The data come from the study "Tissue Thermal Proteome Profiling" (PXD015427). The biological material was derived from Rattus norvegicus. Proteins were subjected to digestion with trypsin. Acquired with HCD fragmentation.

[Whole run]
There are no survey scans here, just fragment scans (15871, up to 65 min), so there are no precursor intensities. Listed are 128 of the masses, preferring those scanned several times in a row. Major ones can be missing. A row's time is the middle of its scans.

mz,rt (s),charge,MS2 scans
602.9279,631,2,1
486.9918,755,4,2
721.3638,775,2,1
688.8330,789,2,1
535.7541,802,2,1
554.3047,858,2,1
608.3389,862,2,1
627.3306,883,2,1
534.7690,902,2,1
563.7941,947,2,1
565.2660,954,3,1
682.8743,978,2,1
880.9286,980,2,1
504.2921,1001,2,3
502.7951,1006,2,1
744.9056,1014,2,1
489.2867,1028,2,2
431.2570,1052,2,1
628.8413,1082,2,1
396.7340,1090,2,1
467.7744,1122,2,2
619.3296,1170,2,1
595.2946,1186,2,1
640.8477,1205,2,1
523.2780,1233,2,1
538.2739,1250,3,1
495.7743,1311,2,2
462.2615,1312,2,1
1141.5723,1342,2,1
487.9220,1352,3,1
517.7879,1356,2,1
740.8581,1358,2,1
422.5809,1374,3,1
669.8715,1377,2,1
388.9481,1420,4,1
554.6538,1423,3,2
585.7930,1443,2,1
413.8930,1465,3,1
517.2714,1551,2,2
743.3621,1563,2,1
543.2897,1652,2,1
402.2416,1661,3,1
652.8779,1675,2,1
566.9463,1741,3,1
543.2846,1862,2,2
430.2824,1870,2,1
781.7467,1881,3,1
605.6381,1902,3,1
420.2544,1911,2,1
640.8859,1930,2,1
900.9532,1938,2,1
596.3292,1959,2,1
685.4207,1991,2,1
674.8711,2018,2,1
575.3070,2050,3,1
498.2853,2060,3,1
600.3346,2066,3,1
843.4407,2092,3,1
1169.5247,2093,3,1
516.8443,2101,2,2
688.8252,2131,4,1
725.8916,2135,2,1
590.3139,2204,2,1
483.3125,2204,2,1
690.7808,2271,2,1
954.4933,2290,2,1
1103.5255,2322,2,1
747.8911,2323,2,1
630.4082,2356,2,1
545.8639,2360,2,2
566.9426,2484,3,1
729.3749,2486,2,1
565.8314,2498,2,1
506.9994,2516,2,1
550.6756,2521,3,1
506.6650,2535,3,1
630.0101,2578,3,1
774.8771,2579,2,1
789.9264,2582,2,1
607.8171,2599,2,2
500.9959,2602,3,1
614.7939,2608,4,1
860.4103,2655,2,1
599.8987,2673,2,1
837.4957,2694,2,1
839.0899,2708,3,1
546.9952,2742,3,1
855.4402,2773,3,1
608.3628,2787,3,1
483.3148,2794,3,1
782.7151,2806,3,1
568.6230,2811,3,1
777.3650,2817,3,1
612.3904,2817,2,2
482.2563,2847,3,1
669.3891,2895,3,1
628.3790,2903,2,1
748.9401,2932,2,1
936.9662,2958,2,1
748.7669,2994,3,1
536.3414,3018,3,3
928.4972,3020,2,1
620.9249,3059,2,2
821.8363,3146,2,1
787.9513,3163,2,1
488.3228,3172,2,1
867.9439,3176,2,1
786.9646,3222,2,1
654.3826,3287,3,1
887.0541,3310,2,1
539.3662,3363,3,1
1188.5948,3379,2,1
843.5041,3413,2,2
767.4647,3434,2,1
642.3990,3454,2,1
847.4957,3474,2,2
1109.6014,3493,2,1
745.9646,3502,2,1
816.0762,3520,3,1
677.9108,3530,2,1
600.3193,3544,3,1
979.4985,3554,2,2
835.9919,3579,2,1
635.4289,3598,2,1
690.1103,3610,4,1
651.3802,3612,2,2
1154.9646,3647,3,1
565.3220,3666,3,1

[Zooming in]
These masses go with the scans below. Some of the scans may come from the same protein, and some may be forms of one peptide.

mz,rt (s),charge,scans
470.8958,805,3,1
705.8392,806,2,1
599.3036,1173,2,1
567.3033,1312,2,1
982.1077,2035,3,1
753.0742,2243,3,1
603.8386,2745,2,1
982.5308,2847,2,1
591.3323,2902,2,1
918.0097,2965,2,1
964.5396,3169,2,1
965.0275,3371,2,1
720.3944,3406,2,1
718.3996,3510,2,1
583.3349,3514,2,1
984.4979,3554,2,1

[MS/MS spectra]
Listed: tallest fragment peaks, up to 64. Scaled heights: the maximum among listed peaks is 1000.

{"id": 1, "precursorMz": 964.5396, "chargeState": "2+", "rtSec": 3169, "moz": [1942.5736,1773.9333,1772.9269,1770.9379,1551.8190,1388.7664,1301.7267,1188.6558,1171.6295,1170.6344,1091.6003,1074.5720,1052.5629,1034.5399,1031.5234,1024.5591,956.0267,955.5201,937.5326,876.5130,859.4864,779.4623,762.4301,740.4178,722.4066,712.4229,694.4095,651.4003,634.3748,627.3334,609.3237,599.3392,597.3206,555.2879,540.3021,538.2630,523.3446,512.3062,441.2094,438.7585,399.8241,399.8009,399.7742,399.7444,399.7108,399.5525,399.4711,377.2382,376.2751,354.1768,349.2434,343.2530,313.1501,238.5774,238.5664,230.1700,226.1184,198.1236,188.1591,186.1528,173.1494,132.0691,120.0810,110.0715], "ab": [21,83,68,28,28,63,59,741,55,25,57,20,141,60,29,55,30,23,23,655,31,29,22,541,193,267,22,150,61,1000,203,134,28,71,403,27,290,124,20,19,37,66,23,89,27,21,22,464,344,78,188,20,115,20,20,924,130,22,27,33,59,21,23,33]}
Proposed peptides:
#1 [TMT6plex]-FYSLPQSPQQFK[TMT6plex] (confidence 0.99)
Source protein: Aspartate--tRNA ligase, mitochondrial (Dars2, Q3KRD0)
Assignments: 376.2751 y1+; 523.3446 y2+; 651.4003 y3+; 779.4623 y4+; 876.5130 y5+; 1091.6003 y7+; 1188.6558 y8+; 1301.7267 y9+; 1388.7664 y10+; 1551.8190 y11+; 377.2382 b1+; 540.3021 b2+; 627.3334 b3+; 740.4178 b4+; 1052.5629 b7+; 634.3748 y3-NH3+; 762.4301 y4-NH3+; 859.4864 y5-NH3+; 1074.5720 y7-NH3+; 1170.6344 y8-H2O+; 1171.6295 y8-NH3+; 609.3237 b3-H2O+; 722.4066 b4-H2O+; 1034.5399 b7-H2O+; 349.2434 a1+; 512.3062 a2+; 599.3392 a3+; 712.4229 a4+; 1024.5591 a7+; 955.5201 precursor-H2O++; 956.0267 precursor-NH3++; 198.1236 internal PQ-CO; 226.1184 internal PQ; 313.1501 internal PQS; 354.1768 internal PQQ; 441.2094 internal QSPQ; 538.2630 internal PQSPQ; 120.0810 imm. F; 230.1700 whole tag

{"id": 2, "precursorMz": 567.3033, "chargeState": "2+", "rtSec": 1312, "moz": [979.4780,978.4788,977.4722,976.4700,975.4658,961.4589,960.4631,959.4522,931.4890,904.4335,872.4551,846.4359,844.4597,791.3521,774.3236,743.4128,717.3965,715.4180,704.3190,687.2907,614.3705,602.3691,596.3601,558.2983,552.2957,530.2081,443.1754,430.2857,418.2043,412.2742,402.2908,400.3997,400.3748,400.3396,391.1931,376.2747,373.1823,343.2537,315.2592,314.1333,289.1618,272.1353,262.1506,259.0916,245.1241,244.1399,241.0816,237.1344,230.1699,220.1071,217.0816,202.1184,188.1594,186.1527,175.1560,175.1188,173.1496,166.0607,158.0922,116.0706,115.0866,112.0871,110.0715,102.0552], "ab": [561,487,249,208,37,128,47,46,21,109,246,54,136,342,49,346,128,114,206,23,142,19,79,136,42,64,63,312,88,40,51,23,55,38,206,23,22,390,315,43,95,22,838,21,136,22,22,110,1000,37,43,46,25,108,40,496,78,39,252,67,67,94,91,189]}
Proposed peptides:
#1 [TMT6plex]-ISPSEESR (confidence 0.99)
Source protein: Toll-like receptor 7 (Tlr7, A0A8I6GHR4)
Assignments: 175.1188 y1+; 262.1506 y2+; 391.1931 y3+; 704.3190 y6+; 791.3521 y7+; 343.2537 b1+; 430.2857 b2+; 614.3705 b4+; 743.4128 b5+; 872.4551 b6+; 158.0922 y1-NH3+; 244.1399 y2-H2O+; 245.1241 y2-NH3+; 373.1823 y3-H2O+; 687.2907 y6-NH3+; 774.3236 y7-NH3+; 412.2742 b2-H2O+; 596.3601 b4-H2O+; 315.2592 a1+; 402.2908 a2+; 715.4180 a5+; 844.4597 a6+; 558.2983 precursor-H2O++; 217.0816 internal SE; 241.0816 internal EE-H2O; 259.0916 internal EE; 314.1333 internal PSE; 443.1754 internal PSEE; 530.2081 internal PSEES; 102.0552 imm. E; 112.0871 imm. R-NH3; 230.1699 whole tag

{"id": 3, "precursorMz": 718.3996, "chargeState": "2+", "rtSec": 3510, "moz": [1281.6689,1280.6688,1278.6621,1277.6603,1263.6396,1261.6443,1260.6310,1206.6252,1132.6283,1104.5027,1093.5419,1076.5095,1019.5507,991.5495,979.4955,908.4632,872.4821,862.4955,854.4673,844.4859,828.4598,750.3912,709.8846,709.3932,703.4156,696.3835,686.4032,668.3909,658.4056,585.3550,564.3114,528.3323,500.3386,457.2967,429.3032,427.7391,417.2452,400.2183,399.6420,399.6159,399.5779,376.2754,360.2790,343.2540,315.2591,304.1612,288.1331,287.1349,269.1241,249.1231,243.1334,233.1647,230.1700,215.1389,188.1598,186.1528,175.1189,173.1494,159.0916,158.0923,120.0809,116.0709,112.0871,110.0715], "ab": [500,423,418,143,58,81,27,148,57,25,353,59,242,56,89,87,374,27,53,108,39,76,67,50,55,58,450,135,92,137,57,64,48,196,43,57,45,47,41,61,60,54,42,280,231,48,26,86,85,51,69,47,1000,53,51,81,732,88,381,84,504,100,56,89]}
Proposed peptides:
#1 [TMT6plex]-LNAGTWFLER (confidence 0.99)
Source protein: Glycerophosphodiester phosphodiesterase domain containing 2 (Predicted), isoform CRA_a (Gdpd2, A6IQ87)
Assignments: 175.1189 y1+; 304.1612 y2+; 417.2452 y3+; 564.3114 y4+; 750.3912 y5+; 908.4632 y7+; 979.4955 y8+; 1093.5419 y9+; 343.2540 b1+; 457.2967 b2+; 528.3323 b3+; 585.3550 b4+; 686.4032 b5+; 872.4821 b6+; 1019.5507 b7+; 1132.6283 b8+; 158.0923 y1-NH3+; 287.1349 y2-NH3+; 400.2183 y3-NH3+; 1076.5095 y9-NH3+; 668.3909 b5-H2O+; 854.4673 b6-H2O+; 315.2591 a1+; 429.3032 a2+; 500.3386 a3+; 658.4056 a5+; 844.4859 a6+; 991.5495 a7+; 709.3932 precursor-H2O++; 709.8846 precursor-NH3++; 215.1389 internal LE-CO; 243.1334 internal LE; 288.1331 internal TW; 112.0871 imm. R-NH3; 120.0809 imm. F; 159.0916 imm. W; 230.1700 whole tag

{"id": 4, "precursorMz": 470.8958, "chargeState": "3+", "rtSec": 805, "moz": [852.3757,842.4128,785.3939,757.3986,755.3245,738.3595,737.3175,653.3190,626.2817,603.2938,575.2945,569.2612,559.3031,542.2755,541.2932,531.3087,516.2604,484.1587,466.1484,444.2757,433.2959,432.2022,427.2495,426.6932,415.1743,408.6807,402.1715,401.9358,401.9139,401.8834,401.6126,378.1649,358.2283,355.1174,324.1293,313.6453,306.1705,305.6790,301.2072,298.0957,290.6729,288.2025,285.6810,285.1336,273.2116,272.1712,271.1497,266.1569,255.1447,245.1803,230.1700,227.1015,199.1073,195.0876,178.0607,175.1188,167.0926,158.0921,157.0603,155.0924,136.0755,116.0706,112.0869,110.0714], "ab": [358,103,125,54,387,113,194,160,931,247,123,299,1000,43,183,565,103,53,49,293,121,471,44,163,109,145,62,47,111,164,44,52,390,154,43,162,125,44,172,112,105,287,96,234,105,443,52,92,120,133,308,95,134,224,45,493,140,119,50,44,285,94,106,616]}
Proposed peptides:
#1 [TMT6plex]-AGNSPEGHC[Carbamidomethyl]PR (confidence 0.99)
Source protein: Selenocysteine-specific elongation factor (Eefsec, A0A8I6AN39)
Assignments: 175.1188 y1+; 272.1712 y2+; 432.2022 y3+; 569.2612 y4+; 285.1336 y4++; 626.2817 y5+; 313.6453 y5++; 755.3245 y6+; 378.1649 y6++; 852.3757 y7+; 426.6932 y7++; 301.2072 b1+; 358.2283 b2+; 559.3031 b4+; 785.3939 b6+; 842.4128 b7+; 158.0921 y1-NH3+; 255.1447 y2-NH3+; 415.1743 y3-NH3+; 737.3175 y6-H2O+; 541.2932 b4-H2O+; 542.2755 b4-NH3+; 273.2116 a1+; 444.2757 a3+; 531.3087 a4+; 757.3986 a6+; 167.0926 internal GH-CO; 195.0876 internal GH; 199.1073 internal PE-CO; 227.1015 internal PE; 298.0957 internal HC[Carbamidomethyl]; 324.1293 internal EGH; 355.1174 internal GHC[Carbamidomethyl]; 484.1587 internal EGHC[Carbamidomethyl]; 110.0714 imm. H; 112.0869 imm. R-NH3; 230.1700 whole tag

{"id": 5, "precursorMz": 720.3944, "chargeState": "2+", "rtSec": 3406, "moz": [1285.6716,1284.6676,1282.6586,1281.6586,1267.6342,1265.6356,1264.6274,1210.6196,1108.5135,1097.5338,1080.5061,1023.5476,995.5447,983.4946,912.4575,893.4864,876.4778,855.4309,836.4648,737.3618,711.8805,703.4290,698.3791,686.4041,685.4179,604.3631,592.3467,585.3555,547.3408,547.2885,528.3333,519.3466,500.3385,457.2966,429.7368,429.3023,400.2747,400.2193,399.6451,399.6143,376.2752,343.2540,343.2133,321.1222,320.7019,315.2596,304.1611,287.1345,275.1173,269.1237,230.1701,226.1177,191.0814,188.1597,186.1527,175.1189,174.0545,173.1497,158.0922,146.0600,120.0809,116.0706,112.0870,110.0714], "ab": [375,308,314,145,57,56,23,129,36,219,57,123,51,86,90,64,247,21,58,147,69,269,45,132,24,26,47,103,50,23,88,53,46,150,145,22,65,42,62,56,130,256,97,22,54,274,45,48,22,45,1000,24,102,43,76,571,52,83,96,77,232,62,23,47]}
Compared with scan 3, the neutral mass is about 3.99 Da heavier. Recurring here: that scan's b1+, b2+, b3+, b4+, b5+, y1+ and y2+. Moved by the same mass: that scan's b6+ to 876.4778, b7+ to 1023.5476, y7+ to 912.4575, y8+ to 983.4946, y9+ to 1097.5338.
Proposed peptides:
#1 [TMT6plex]-LNAGTW[Trp->Kynurenin]FLER (confidence 0.90)
Source protein: Glycerophosphodiester phosphodiesterase domain containing 2 (Predicted), isoform CRA_a (Gdpd2, A6IQ87)
Assignments: 175.1189 y1+; 304.1611 y2+; 855.4309 y6+; 912.4575 y7+; 983.4946 y8+; 1097.5338 y9+; 343.2540 b1+; 457.2966 b2+; 528.3333 b3+; 585.3555 b4+; 686.4041 b5+; 876.4778 b6+; 1023.5476 b7+; 158.0922 y1-NH3+; 287.1345 y2-NH3+; 400.2193 y3-NH3+; 547.2885 y4-NH3+; 737.3618 y5-NH3+; 1080.5061 y9-NH3+; 315.2596 a1+; 429.3023 a2+; 500.3385 a3+; 995.5447 a7+; 711.8805 precursor-NH3++; 112.0870 imm. R-NH3; 120.0809 imm. F; 230.1701 whole tag

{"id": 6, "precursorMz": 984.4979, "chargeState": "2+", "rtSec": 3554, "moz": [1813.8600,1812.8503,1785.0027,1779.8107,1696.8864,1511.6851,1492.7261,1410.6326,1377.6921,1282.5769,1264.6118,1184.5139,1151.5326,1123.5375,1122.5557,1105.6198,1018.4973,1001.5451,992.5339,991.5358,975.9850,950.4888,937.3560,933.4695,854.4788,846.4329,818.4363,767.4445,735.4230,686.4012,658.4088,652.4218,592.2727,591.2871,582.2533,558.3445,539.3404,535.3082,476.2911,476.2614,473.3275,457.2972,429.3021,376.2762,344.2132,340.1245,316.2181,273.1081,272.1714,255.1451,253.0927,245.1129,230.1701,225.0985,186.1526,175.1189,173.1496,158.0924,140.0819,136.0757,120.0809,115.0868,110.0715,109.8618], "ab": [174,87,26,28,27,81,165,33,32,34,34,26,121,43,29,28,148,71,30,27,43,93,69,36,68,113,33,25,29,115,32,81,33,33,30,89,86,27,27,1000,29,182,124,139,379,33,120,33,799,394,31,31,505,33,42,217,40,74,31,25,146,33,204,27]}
Proposed peptides:
#1 [TMT6plex]-NLTQC[Carbamidomethyl]SW[Dioxidation]LLDGFPR (confidence 0.90)
Source protein: GTP:AMP phosphotransferase AK3, mitochondrial (Ak3, P29411)
Assignments: 175.1189 y1+; 272.1714 y2+; 476.2614 y4+; 591.2871 y5+; 1122.5557 y9+; 1282.5769 y10+; 1410.6326 y11+; 1511.6851 y12+; 344.2132 b1+; 457.2972 b2+; 558.3445 b3+; 686.4012 b4+; 846.4329 b5+; 933.4695 b6+; 1151.5326 b7+; 1264.6118 b8+; 1377.6921 b9+; 1492.7261 b10+; 158.0924 y1-NH3+; 255.1451 y2-NH3+; 1018.4973 y8-NH3+; 316.2181 a1+; 429.3021 a2+; 658.4088 a4+; 818.4363 a5+; 1123.5375 a7+; 975.9850 precursor-NH3++; 120.0809 imm. F; 230.1701 whole tag

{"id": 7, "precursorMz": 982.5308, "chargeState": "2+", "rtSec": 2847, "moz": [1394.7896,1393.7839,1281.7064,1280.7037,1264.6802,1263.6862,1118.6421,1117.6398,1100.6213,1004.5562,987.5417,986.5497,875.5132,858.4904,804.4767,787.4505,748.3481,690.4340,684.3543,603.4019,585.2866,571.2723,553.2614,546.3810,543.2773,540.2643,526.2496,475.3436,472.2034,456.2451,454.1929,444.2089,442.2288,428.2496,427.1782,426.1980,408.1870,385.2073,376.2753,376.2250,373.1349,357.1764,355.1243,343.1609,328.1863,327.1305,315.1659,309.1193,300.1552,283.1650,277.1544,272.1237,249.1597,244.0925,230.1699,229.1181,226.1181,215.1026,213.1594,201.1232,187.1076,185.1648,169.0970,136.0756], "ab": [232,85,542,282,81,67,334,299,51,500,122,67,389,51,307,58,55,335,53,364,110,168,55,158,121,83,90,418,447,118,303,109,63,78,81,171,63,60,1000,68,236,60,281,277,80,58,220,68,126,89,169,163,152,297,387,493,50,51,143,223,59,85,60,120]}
Proposed peptides:
#1 VEAGDVIYIEANSGAVK[TMT6plex] (confidence 0.99)
Source protein: RuvB-like 1 (Ruvbl1, P60123)
Assignments: 376.2753 y1+; 475.3436 y2+; 546.3810 y3+; 603.4019 y4+; 690.4340 y5+; 804.4767 y6+; 875.5132 y7+; 1004.5562 y8+; 1117.6398 y9+; 1280.7037 y10+; 1393.7839 y11+; 229.1181 b2+; 300.1552 b3+; 357.1764 b4+; 472.2034 b5+; 571.2723 b6+; 684.3543 b7+; 787.4505 y6-NH3+; 858.4904 y7-NH3+; 986.5497 y8-H2O+; 1100.6213 y9-NH3+; 1263.6862 y10-NH3+; 454.1929 b5-H2O+; 553.2614 b6-H2O+; 201.1232 a2+; 444.2089 a5+; 543.2773 a6+; 185.1648 internal VI-CO; 187.1076 internal DV-CO; 213.1594 internal VI; 215.1026 internal DV; 244.0925 internal AGD; 249.1597 internal IY-CO; 272.1237 internal GDV; 277.1544 internal IY; 315.1659 internal SGAV; 328.1863 internal DVI; 343.1609 internal AGDV; 373.1349 internal EAGD; 376.2250 internal VIY; 385.2073 internal GDVI; 136.0756 imm. Y; 230.1699 whole tag; 1118.6421 y9+ isotope; 1264.6802 y10-NH3+ isotope

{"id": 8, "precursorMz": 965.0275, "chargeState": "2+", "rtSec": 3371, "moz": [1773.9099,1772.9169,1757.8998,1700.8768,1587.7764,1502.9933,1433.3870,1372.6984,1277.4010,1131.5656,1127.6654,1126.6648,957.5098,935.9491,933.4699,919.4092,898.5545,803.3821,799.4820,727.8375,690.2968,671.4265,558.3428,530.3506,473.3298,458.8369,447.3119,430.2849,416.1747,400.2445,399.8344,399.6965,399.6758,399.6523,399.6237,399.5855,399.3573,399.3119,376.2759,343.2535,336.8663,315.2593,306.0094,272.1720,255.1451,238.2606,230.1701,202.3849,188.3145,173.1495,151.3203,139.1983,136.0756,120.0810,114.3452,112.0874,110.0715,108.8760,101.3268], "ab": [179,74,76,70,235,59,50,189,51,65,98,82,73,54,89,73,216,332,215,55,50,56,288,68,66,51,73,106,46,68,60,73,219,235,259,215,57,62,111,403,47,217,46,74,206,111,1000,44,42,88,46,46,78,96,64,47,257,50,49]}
Proposed peptides:
#1 [TMT6plex]-LSQLQVLDLSGNC[Carbamidomethyl]PR (confidence 0.99)
Source protein: Toll-like receptor 7 (Tlr7, A0A8I6GHR4)
Assignments: 272.1720 y2+; 690.2968 y6+; 803.3821 y7+; 343.2535 b1+; 430.2849 b2+; 558.3428 b3+; 671.4265 b4+; 799.4820 b5+; 898.5545 b6+; 1126.6648 b8+; 255.1451 y2-NH3+; 315.2593 a1+; 530.3506 a3+; 112.0874 imm. R-NH3; 230.1701 whole tag; 1127.6654 b8+ isotope

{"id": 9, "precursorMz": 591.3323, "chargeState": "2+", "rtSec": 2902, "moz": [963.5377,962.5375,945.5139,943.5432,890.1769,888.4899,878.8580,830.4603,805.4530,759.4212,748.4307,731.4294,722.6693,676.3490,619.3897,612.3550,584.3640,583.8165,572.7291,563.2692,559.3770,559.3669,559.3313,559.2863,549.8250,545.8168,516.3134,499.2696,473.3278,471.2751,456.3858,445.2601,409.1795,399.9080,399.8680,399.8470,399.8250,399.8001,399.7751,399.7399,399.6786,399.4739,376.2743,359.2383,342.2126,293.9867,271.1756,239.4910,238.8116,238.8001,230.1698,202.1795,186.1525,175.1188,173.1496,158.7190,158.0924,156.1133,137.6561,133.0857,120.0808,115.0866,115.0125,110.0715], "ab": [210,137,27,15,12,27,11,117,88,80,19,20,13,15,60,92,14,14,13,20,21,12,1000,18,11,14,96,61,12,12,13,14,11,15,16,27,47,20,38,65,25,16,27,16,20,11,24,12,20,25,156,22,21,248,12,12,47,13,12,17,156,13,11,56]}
Proposed peptides:
#1 [TMT6plex]-M[Oxidation]GELFALR (confidence 0.99)
Source protein: DUF155 domain-containing protein (Rmnd1, Q1W176)
Assignments: 175.1188 y1+; 359.2383 y3+; 619.3897 y5+; 748.4307 y6+; 805.4530 y7+; 563.2692 b3+; 676.3490 b4+; 158.0924 y1-NH3+; 271.1756 y2-NH3+; 342.2126 y3-NH3+; 499.2696 b3-CH4SO+; 612.3550 b4-CH4SO+; 759.4212 b5-CH4SO+; 830.4603 b6-CH4SO+; 943.5432 b7-CH4SO+; 559.3313 precursor-CH4SO++; 120.0808 imm. F; 230.1698 whole tag

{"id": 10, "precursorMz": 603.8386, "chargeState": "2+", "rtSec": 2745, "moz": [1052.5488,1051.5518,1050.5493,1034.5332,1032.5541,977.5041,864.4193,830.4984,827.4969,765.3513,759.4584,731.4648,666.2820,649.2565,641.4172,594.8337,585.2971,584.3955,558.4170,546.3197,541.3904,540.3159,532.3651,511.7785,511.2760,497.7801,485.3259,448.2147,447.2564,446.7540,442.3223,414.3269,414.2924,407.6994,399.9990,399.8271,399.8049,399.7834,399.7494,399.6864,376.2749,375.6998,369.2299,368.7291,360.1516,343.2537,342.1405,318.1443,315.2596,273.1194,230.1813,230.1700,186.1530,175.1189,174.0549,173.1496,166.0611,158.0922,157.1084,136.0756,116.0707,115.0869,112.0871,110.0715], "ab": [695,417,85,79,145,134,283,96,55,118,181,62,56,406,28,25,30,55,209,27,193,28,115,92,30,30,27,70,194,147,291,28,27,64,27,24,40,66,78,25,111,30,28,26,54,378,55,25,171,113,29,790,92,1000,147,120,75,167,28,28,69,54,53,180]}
Proposed peptides:
#1 [TMT6plex]-LVVW[Dioxidation]ASDR (confidence 0.90)
Source protein: Methylcrotonoyl-CoA carboxylase subunit alpha, mitochondrial (Mccc1, Q5I0C3)
Assignments: 175.1189 y1+; 448.2147 y4+; 666.2820 y5+; 765.3513 y6+; 864.4193 y7+; 343.2537 b1+; 442.3223 b2+; 541.3904 b3+; 759.4584 b4+; 830.4984 b5+; 1032.5541 b7+; 157.1084 y1-H2O+; 158.0922 y1-NH3+; 273.1194 y2-NH3+; 360.1516 y3-NH3+; 649.2565 y5-NH3+; 315.2596 a1+; 414.3269 a2+; 731.4648 a4+; 594.8337 precursor-H2O++; 318.1443 internal VW[Dioxidation]; 112.0871 imm. R-NH3; 230.1700 whole tag

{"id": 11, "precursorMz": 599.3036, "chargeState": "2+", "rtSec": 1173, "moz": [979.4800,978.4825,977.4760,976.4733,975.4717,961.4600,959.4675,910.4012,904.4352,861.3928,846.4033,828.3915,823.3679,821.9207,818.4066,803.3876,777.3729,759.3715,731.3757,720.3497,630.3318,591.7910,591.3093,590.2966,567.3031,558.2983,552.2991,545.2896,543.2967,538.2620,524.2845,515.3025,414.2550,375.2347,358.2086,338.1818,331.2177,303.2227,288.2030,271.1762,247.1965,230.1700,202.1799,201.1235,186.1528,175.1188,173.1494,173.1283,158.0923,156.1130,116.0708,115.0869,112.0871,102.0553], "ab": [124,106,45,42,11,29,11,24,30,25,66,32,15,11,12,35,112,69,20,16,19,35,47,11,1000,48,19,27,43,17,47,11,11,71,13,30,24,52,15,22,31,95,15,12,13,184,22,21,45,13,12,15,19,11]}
Proposed peptides:
#1 [TMT6plex]-TM[Oxidation]ESESLR (confidence 0.99)
Source protein: Toll-like receptor 7 (Tlr7, A0A8I6GHR4)
Assignments: 175.1188 y1+; 288.2030 y2+; 375.2347 y3+; 591.3093 y5+; 720.3497 y6+; 331.2177 b1+; 823.3679 b5+; 910.4012 b6+; 158.0923 y1-NH3+; 271.1762 y2-NH3+; 358.2086 y3-NH3+; 803.3876 y7-CH4SO+; 414.2550 b2-CH4SO+; 543.2967 b3-CH4SO+; 630.3318 b4-CH4SO+; 759.3715 b5-CH4SO+; 846.4033 b6-CH4SO+; 303.2227 a1+; 567.3031 precursor-CH4SO++; 590.2966 precursor-H2O++; 102.0553 imm. E; 112.0871 imm. R-NH3; 230.1700 whole tag

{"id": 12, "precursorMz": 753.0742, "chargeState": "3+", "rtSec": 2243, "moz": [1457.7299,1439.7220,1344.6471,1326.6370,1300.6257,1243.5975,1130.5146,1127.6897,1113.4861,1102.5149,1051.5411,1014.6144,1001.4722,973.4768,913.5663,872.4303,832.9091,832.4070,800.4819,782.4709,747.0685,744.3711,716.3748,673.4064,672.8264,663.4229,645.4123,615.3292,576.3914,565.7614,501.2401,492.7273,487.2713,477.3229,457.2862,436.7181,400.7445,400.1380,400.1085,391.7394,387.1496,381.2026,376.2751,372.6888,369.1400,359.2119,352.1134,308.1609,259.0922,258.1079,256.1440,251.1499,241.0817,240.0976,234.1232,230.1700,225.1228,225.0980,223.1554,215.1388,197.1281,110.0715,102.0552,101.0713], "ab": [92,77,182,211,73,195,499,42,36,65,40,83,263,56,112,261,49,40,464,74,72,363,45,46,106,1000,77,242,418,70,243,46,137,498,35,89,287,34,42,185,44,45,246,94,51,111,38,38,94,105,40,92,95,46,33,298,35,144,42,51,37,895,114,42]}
Proposed peptides:
#1 [TMT6plex]-EQQEQEELTLHSVTK[TMT6plex] (confidence 0.99)
Source protein: B-cell receptor CD22 (Cd22, D3ZD88)
Assignments: 376.2751 y1+; 477.3229 y2+; 576.3914 y3+; 663.4229 y4+; 800.4819 y5+; 400.7445 y5++; 913.5663 y6+; 457.2862 y6++; 1014.6144 y7+; 1127.6897 y8+; 359.2119 b1+; 487.2713 b2+; 615.3292 b3+; 744.3711 b4+; 872.4303 b5+; 1001.4722 b6+; 1130.5146 b7+; 1243.5975 b8+; 1344.6471 b9+; 1457.7299 b10+; 645.4123 y4-H2O+; 782.4709 y5-H2O+; 391.7394 y5-H2O++; 1113.4861 b7-NH3+; 1326.6370 b9-H2O+; 1439.7220 b10-H2O+; 832.4070 b12-H2O++; 716.3748 a4+; 973.4768 a6+; 1102.5149 a7+; 747.0685 precursor-H2O+++; 197.1281 internal LT-H2O; 215.1388 internal LT; 223.1554 internal LH-CO; 225.0980 internal HS; 240.0976 internal QE-H2O; 241.0817 internal EE-H2O; 251.1499 internal LH; 258.1079 internal QE; 259.0922 internal EE; 369.1400 internal EQE-H2O; 387.1496 internal EQE; 101.0713 imm. Q; 102.0552 imm. E; 110.0715 imm. H; 230.1700 whole tag; 832.9091 b12-H2O++ isotope

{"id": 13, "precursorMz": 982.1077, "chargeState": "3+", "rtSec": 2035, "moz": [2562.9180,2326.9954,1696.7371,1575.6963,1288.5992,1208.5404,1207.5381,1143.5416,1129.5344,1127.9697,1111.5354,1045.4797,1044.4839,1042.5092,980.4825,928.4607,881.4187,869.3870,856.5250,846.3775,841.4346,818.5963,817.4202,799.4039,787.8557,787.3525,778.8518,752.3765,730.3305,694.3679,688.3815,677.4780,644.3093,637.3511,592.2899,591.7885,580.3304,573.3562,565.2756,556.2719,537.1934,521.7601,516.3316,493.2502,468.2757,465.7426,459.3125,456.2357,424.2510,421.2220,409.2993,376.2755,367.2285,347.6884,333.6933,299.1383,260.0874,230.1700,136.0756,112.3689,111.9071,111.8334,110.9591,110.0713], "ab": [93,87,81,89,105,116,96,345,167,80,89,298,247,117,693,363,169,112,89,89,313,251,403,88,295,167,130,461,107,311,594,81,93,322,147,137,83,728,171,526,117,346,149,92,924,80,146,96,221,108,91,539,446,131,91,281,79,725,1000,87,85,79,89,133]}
Proposed peptides:
#1 [TMT6plex]-HTPEFSGGSASGDNYYYEDGGM[Oxidation]K[TMT6plex] picked at isotope +1 (confidence 0.60)
#2 [TMT6plex]-HTPEFSGGSASGDN[Deamidated]YYYEDGGM[Oxidation]K[TMT6plex] (confidence 0.40)
Source protein: Coiled-coil domain-containing protein 50 (Ccdc50, Q810U0)
Assignments, taking the likeliest candidate: 376.2755 y1+; 580.3304 y3+; 637.3511 y4+; 752.3765 y5+; 881.4187 y6+; 1044.4839 y7+; 1207.5381 y8+; 367.2285 b1+; 468.2757 b2+; 694.3679 b4+; 347.6884 b4++; 841.4346 b5+; 421.2220 b5++; 928.4607 b6+; 493.2502 b7++; 1042.5092 b8+; 521.7601 b8++; 1129.5344 b9+; 565.2756 b9++; 644.3093 b11++; 730.3305 b13++; 787.3525 b14++; 459.3125 y2-CH4SO+; 516.3316 y3-CH4SO+; 573.3562 y4-CH4SO+; 688.3815 y5-CH4SO+; 817.4202 y6-CH4SO+; 980.4825 y7-CH4SO+; 1143.5416 y8-CH4SO+; 1111.5354 b9-H2O+; 556.2719 b9-H2O++; 591.7885 b10-H2O++; 260.0874 internal SGD; 110.0713 imm. H; 136.0756 imm. Y; 230.1700 whole tag; 592.2899 b10-H2O++ isotope; 787.8557 b14++ isotope; 1045.4797 y7+ isotope; 1208.5404 y8+ isotope

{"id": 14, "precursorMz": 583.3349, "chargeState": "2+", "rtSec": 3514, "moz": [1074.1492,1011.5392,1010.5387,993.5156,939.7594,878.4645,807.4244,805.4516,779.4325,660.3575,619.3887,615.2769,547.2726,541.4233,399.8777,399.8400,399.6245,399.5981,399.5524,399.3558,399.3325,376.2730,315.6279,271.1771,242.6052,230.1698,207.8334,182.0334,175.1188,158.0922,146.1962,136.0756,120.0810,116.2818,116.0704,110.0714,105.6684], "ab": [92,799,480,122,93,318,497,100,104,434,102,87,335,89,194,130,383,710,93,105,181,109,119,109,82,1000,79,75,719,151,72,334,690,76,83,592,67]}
Against scan 9, this peptide measures about 15.99 Da lighter. Shared peaks include scan 9's y1+, y5+ and y7+. Moved by the same mass: scan 9's b3+ to 547.2726, b4+ to 660.3575.
Proposed peptides:
#1 [TMT6plex]-MGELFALR (confidence 0.99)
Source protein: DUF155 domain-containing protein (Rmnd1, Q1W176)
Assignments: 175.1188 y1+; 619.3887 y5+; 805.4516 y7+; 547.2726 b3+; 660.3575 b4+; 807.4244 b5+; 878.4645 b6+; 158.0922 y1-NH3+; 271.1771 y2-NH3+; 779.4325 a5+; 120.0810 imm. F; 230.1698 whole tag

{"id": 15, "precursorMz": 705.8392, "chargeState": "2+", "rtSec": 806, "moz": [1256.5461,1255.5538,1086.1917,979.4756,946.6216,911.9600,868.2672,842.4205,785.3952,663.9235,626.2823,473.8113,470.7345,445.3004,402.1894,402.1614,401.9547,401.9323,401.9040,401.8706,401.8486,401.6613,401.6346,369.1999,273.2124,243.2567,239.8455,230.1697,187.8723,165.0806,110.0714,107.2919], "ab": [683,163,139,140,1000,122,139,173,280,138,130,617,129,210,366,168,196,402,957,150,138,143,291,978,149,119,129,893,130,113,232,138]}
Same neutral mass as scan 4, at another charge and at about the same time. Recurring here: scan 4's b6+, b7+ and y5+.
Proposed peptides:
#1 [TMT6plex]-AGNSPEGHC[Carbamidomethyl]PR (confidence 0.90)
Source protein: Selenocysteine-specific elongation factor (Eefsec, A0A8I6AN39)
Assignments: 626.2823 y5+; 785.3952 b6+; 842.4205 b7+; 979.4756 b8+; 273.2124 a1+; 110.0714 imm. H; 230.1697 whole tag

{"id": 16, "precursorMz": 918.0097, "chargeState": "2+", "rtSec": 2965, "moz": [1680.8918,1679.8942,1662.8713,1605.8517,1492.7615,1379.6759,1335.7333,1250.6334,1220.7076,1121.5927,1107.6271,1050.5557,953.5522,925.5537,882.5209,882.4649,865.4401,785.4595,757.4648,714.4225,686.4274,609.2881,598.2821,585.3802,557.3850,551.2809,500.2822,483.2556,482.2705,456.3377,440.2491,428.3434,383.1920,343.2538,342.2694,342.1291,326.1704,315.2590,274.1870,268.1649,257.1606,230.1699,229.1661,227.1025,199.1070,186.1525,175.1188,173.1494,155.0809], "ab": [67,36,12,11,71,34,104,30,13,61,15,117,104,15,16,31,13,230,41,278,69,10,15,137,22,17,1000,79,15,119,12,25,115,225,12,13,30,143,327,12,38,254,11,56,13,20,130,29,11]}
Proposed peptides:
#1 [TMT6plex]-IIEEAPAPGIDPEVR (confidence 0.99)
Source protein: Methylcrotonoyl-CoA carboxylase subunit alpha, mitochondrial (Mccc1, Q5I0C3)
Assignments: 175.1188 y1+; 274.1870 y2+; 500.2822 y4+; 882.4649 y8+; 1050.5557 y10+; 1121.5927 y11+; 1250.6334 y12+; 1379.6759 y13+; 1492.7615 y14+; 343.2538 b1+; 456.3377 b2+; 585.3802 b3+; 714.4225 b4+; 785.4595 b5+; 953.5522 b7+; 1107.6271 b9+; 1220.7076 b10+; 1335.7333 b11+; 257.1606 y2-NH3+; 482.2705 y4-H2O+; 483.2556 y4-NH3+; 598.2821 y5-NH3+; 865.4401 y8-NH3+; 315.2590 a1+; 428.3434 a2+; 557.3850 a3+; 686.4274 a4+; 757.4648 a5+; 925.5537 a7+; 155.0809 internal PG; 199.1070 internal PE-CO; 227.1025 internal PE; 268.1649 internal PGI; 326.1704 internal IDP; 342.1291 internal DPE; 383.1920 internal PGID; 551.2809 internal PAPGID; 609.2881 internal PGIDPE; 230.1699 whole tag

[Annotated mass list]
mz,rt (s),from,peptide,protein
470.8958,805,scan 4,[TMT6plex]-AGNSPEGHC[Carbamidomethyl]PR,Eefsec
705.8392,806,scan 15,[TMT6plex]-AGNSPEGHC[Carbamidomethyl]PR,Eefsec
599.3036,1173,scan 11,[TMT6plex]-TM[Oxidation]ESESLR,Tlr7
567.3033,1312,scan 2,[TMT6plex]-ISPSEESR,Tlr7
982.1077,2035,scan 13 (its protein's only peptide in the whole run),[TMT6plex]-HTPEFSGGSASGDNYYYEDGGM[Oxidation]K[TMT6plex] picked at isotope +1 (uncertain),Ccdc50 (rests on one peptide)
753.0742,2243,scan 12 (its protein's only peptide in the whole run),[TMT6plex]-EQQEQEELTLHSVTK[TMT6plex],Cd22 (rests on one peptide)
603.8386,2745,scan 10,[TMT6plex]-LVVW[Dioxidation]ASDR,Mccc1
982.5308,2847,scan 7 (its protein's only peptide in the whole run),VEAGDVIYIEANSGAVK[TMT6plex],Ruvbl1 (rests on one peptide)
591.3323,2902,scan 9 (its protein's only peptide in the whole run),[TMT6plex]-M[Oxidation]GELFALR,Rmnd1 (rests on one peptide)
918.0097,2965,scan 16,[TMT6plex]-IIEEAPAPGIDPEVR,Mccc1
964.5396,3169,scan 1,[TMT6plex]-FYSLPQSPQQFK[TMT6plex],Dars2
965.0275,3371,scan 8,[TMT6plex]-LSQLQVLDLSGNC[Carbamidomethyl]PR,Tlr7
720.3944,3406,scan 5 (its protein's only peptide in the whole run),[TMT6plex]-LNAGTW[Trp->Kynurenin]FLER,Gdpd2 (rests on one peptide)
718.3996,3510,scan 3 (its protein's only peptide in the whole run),[TMT6plex]-LNAGTWFLER,Gdpd2 (rests on one peptide)
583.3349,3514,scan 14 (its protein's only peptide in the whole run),[TMT6plex]-MGELFALR,Rmnd1 (rests on one peptide)
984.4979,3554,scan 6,[TMT6plex]-NLTQC[Carbamidomethyl]SW[Dioxidation]LLDGFPR,Ak3

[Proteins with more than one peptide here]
- Scans 2, 8 and 11: 3 peptides of Toll-like receptor 7 (Tlr7, A0A8I6GHR4). These scans cover residues 266-280, 451-458 and 634-641 of its 1068 residues.
- Scans 10 and 16: 2 peptides of Methylcrotonoyl-CoA carboxylase subunit alpha, mitochondrial (Mccc1, Q5I0C3). These scans cover residues 281-295 and 433-440 of its 715 residues.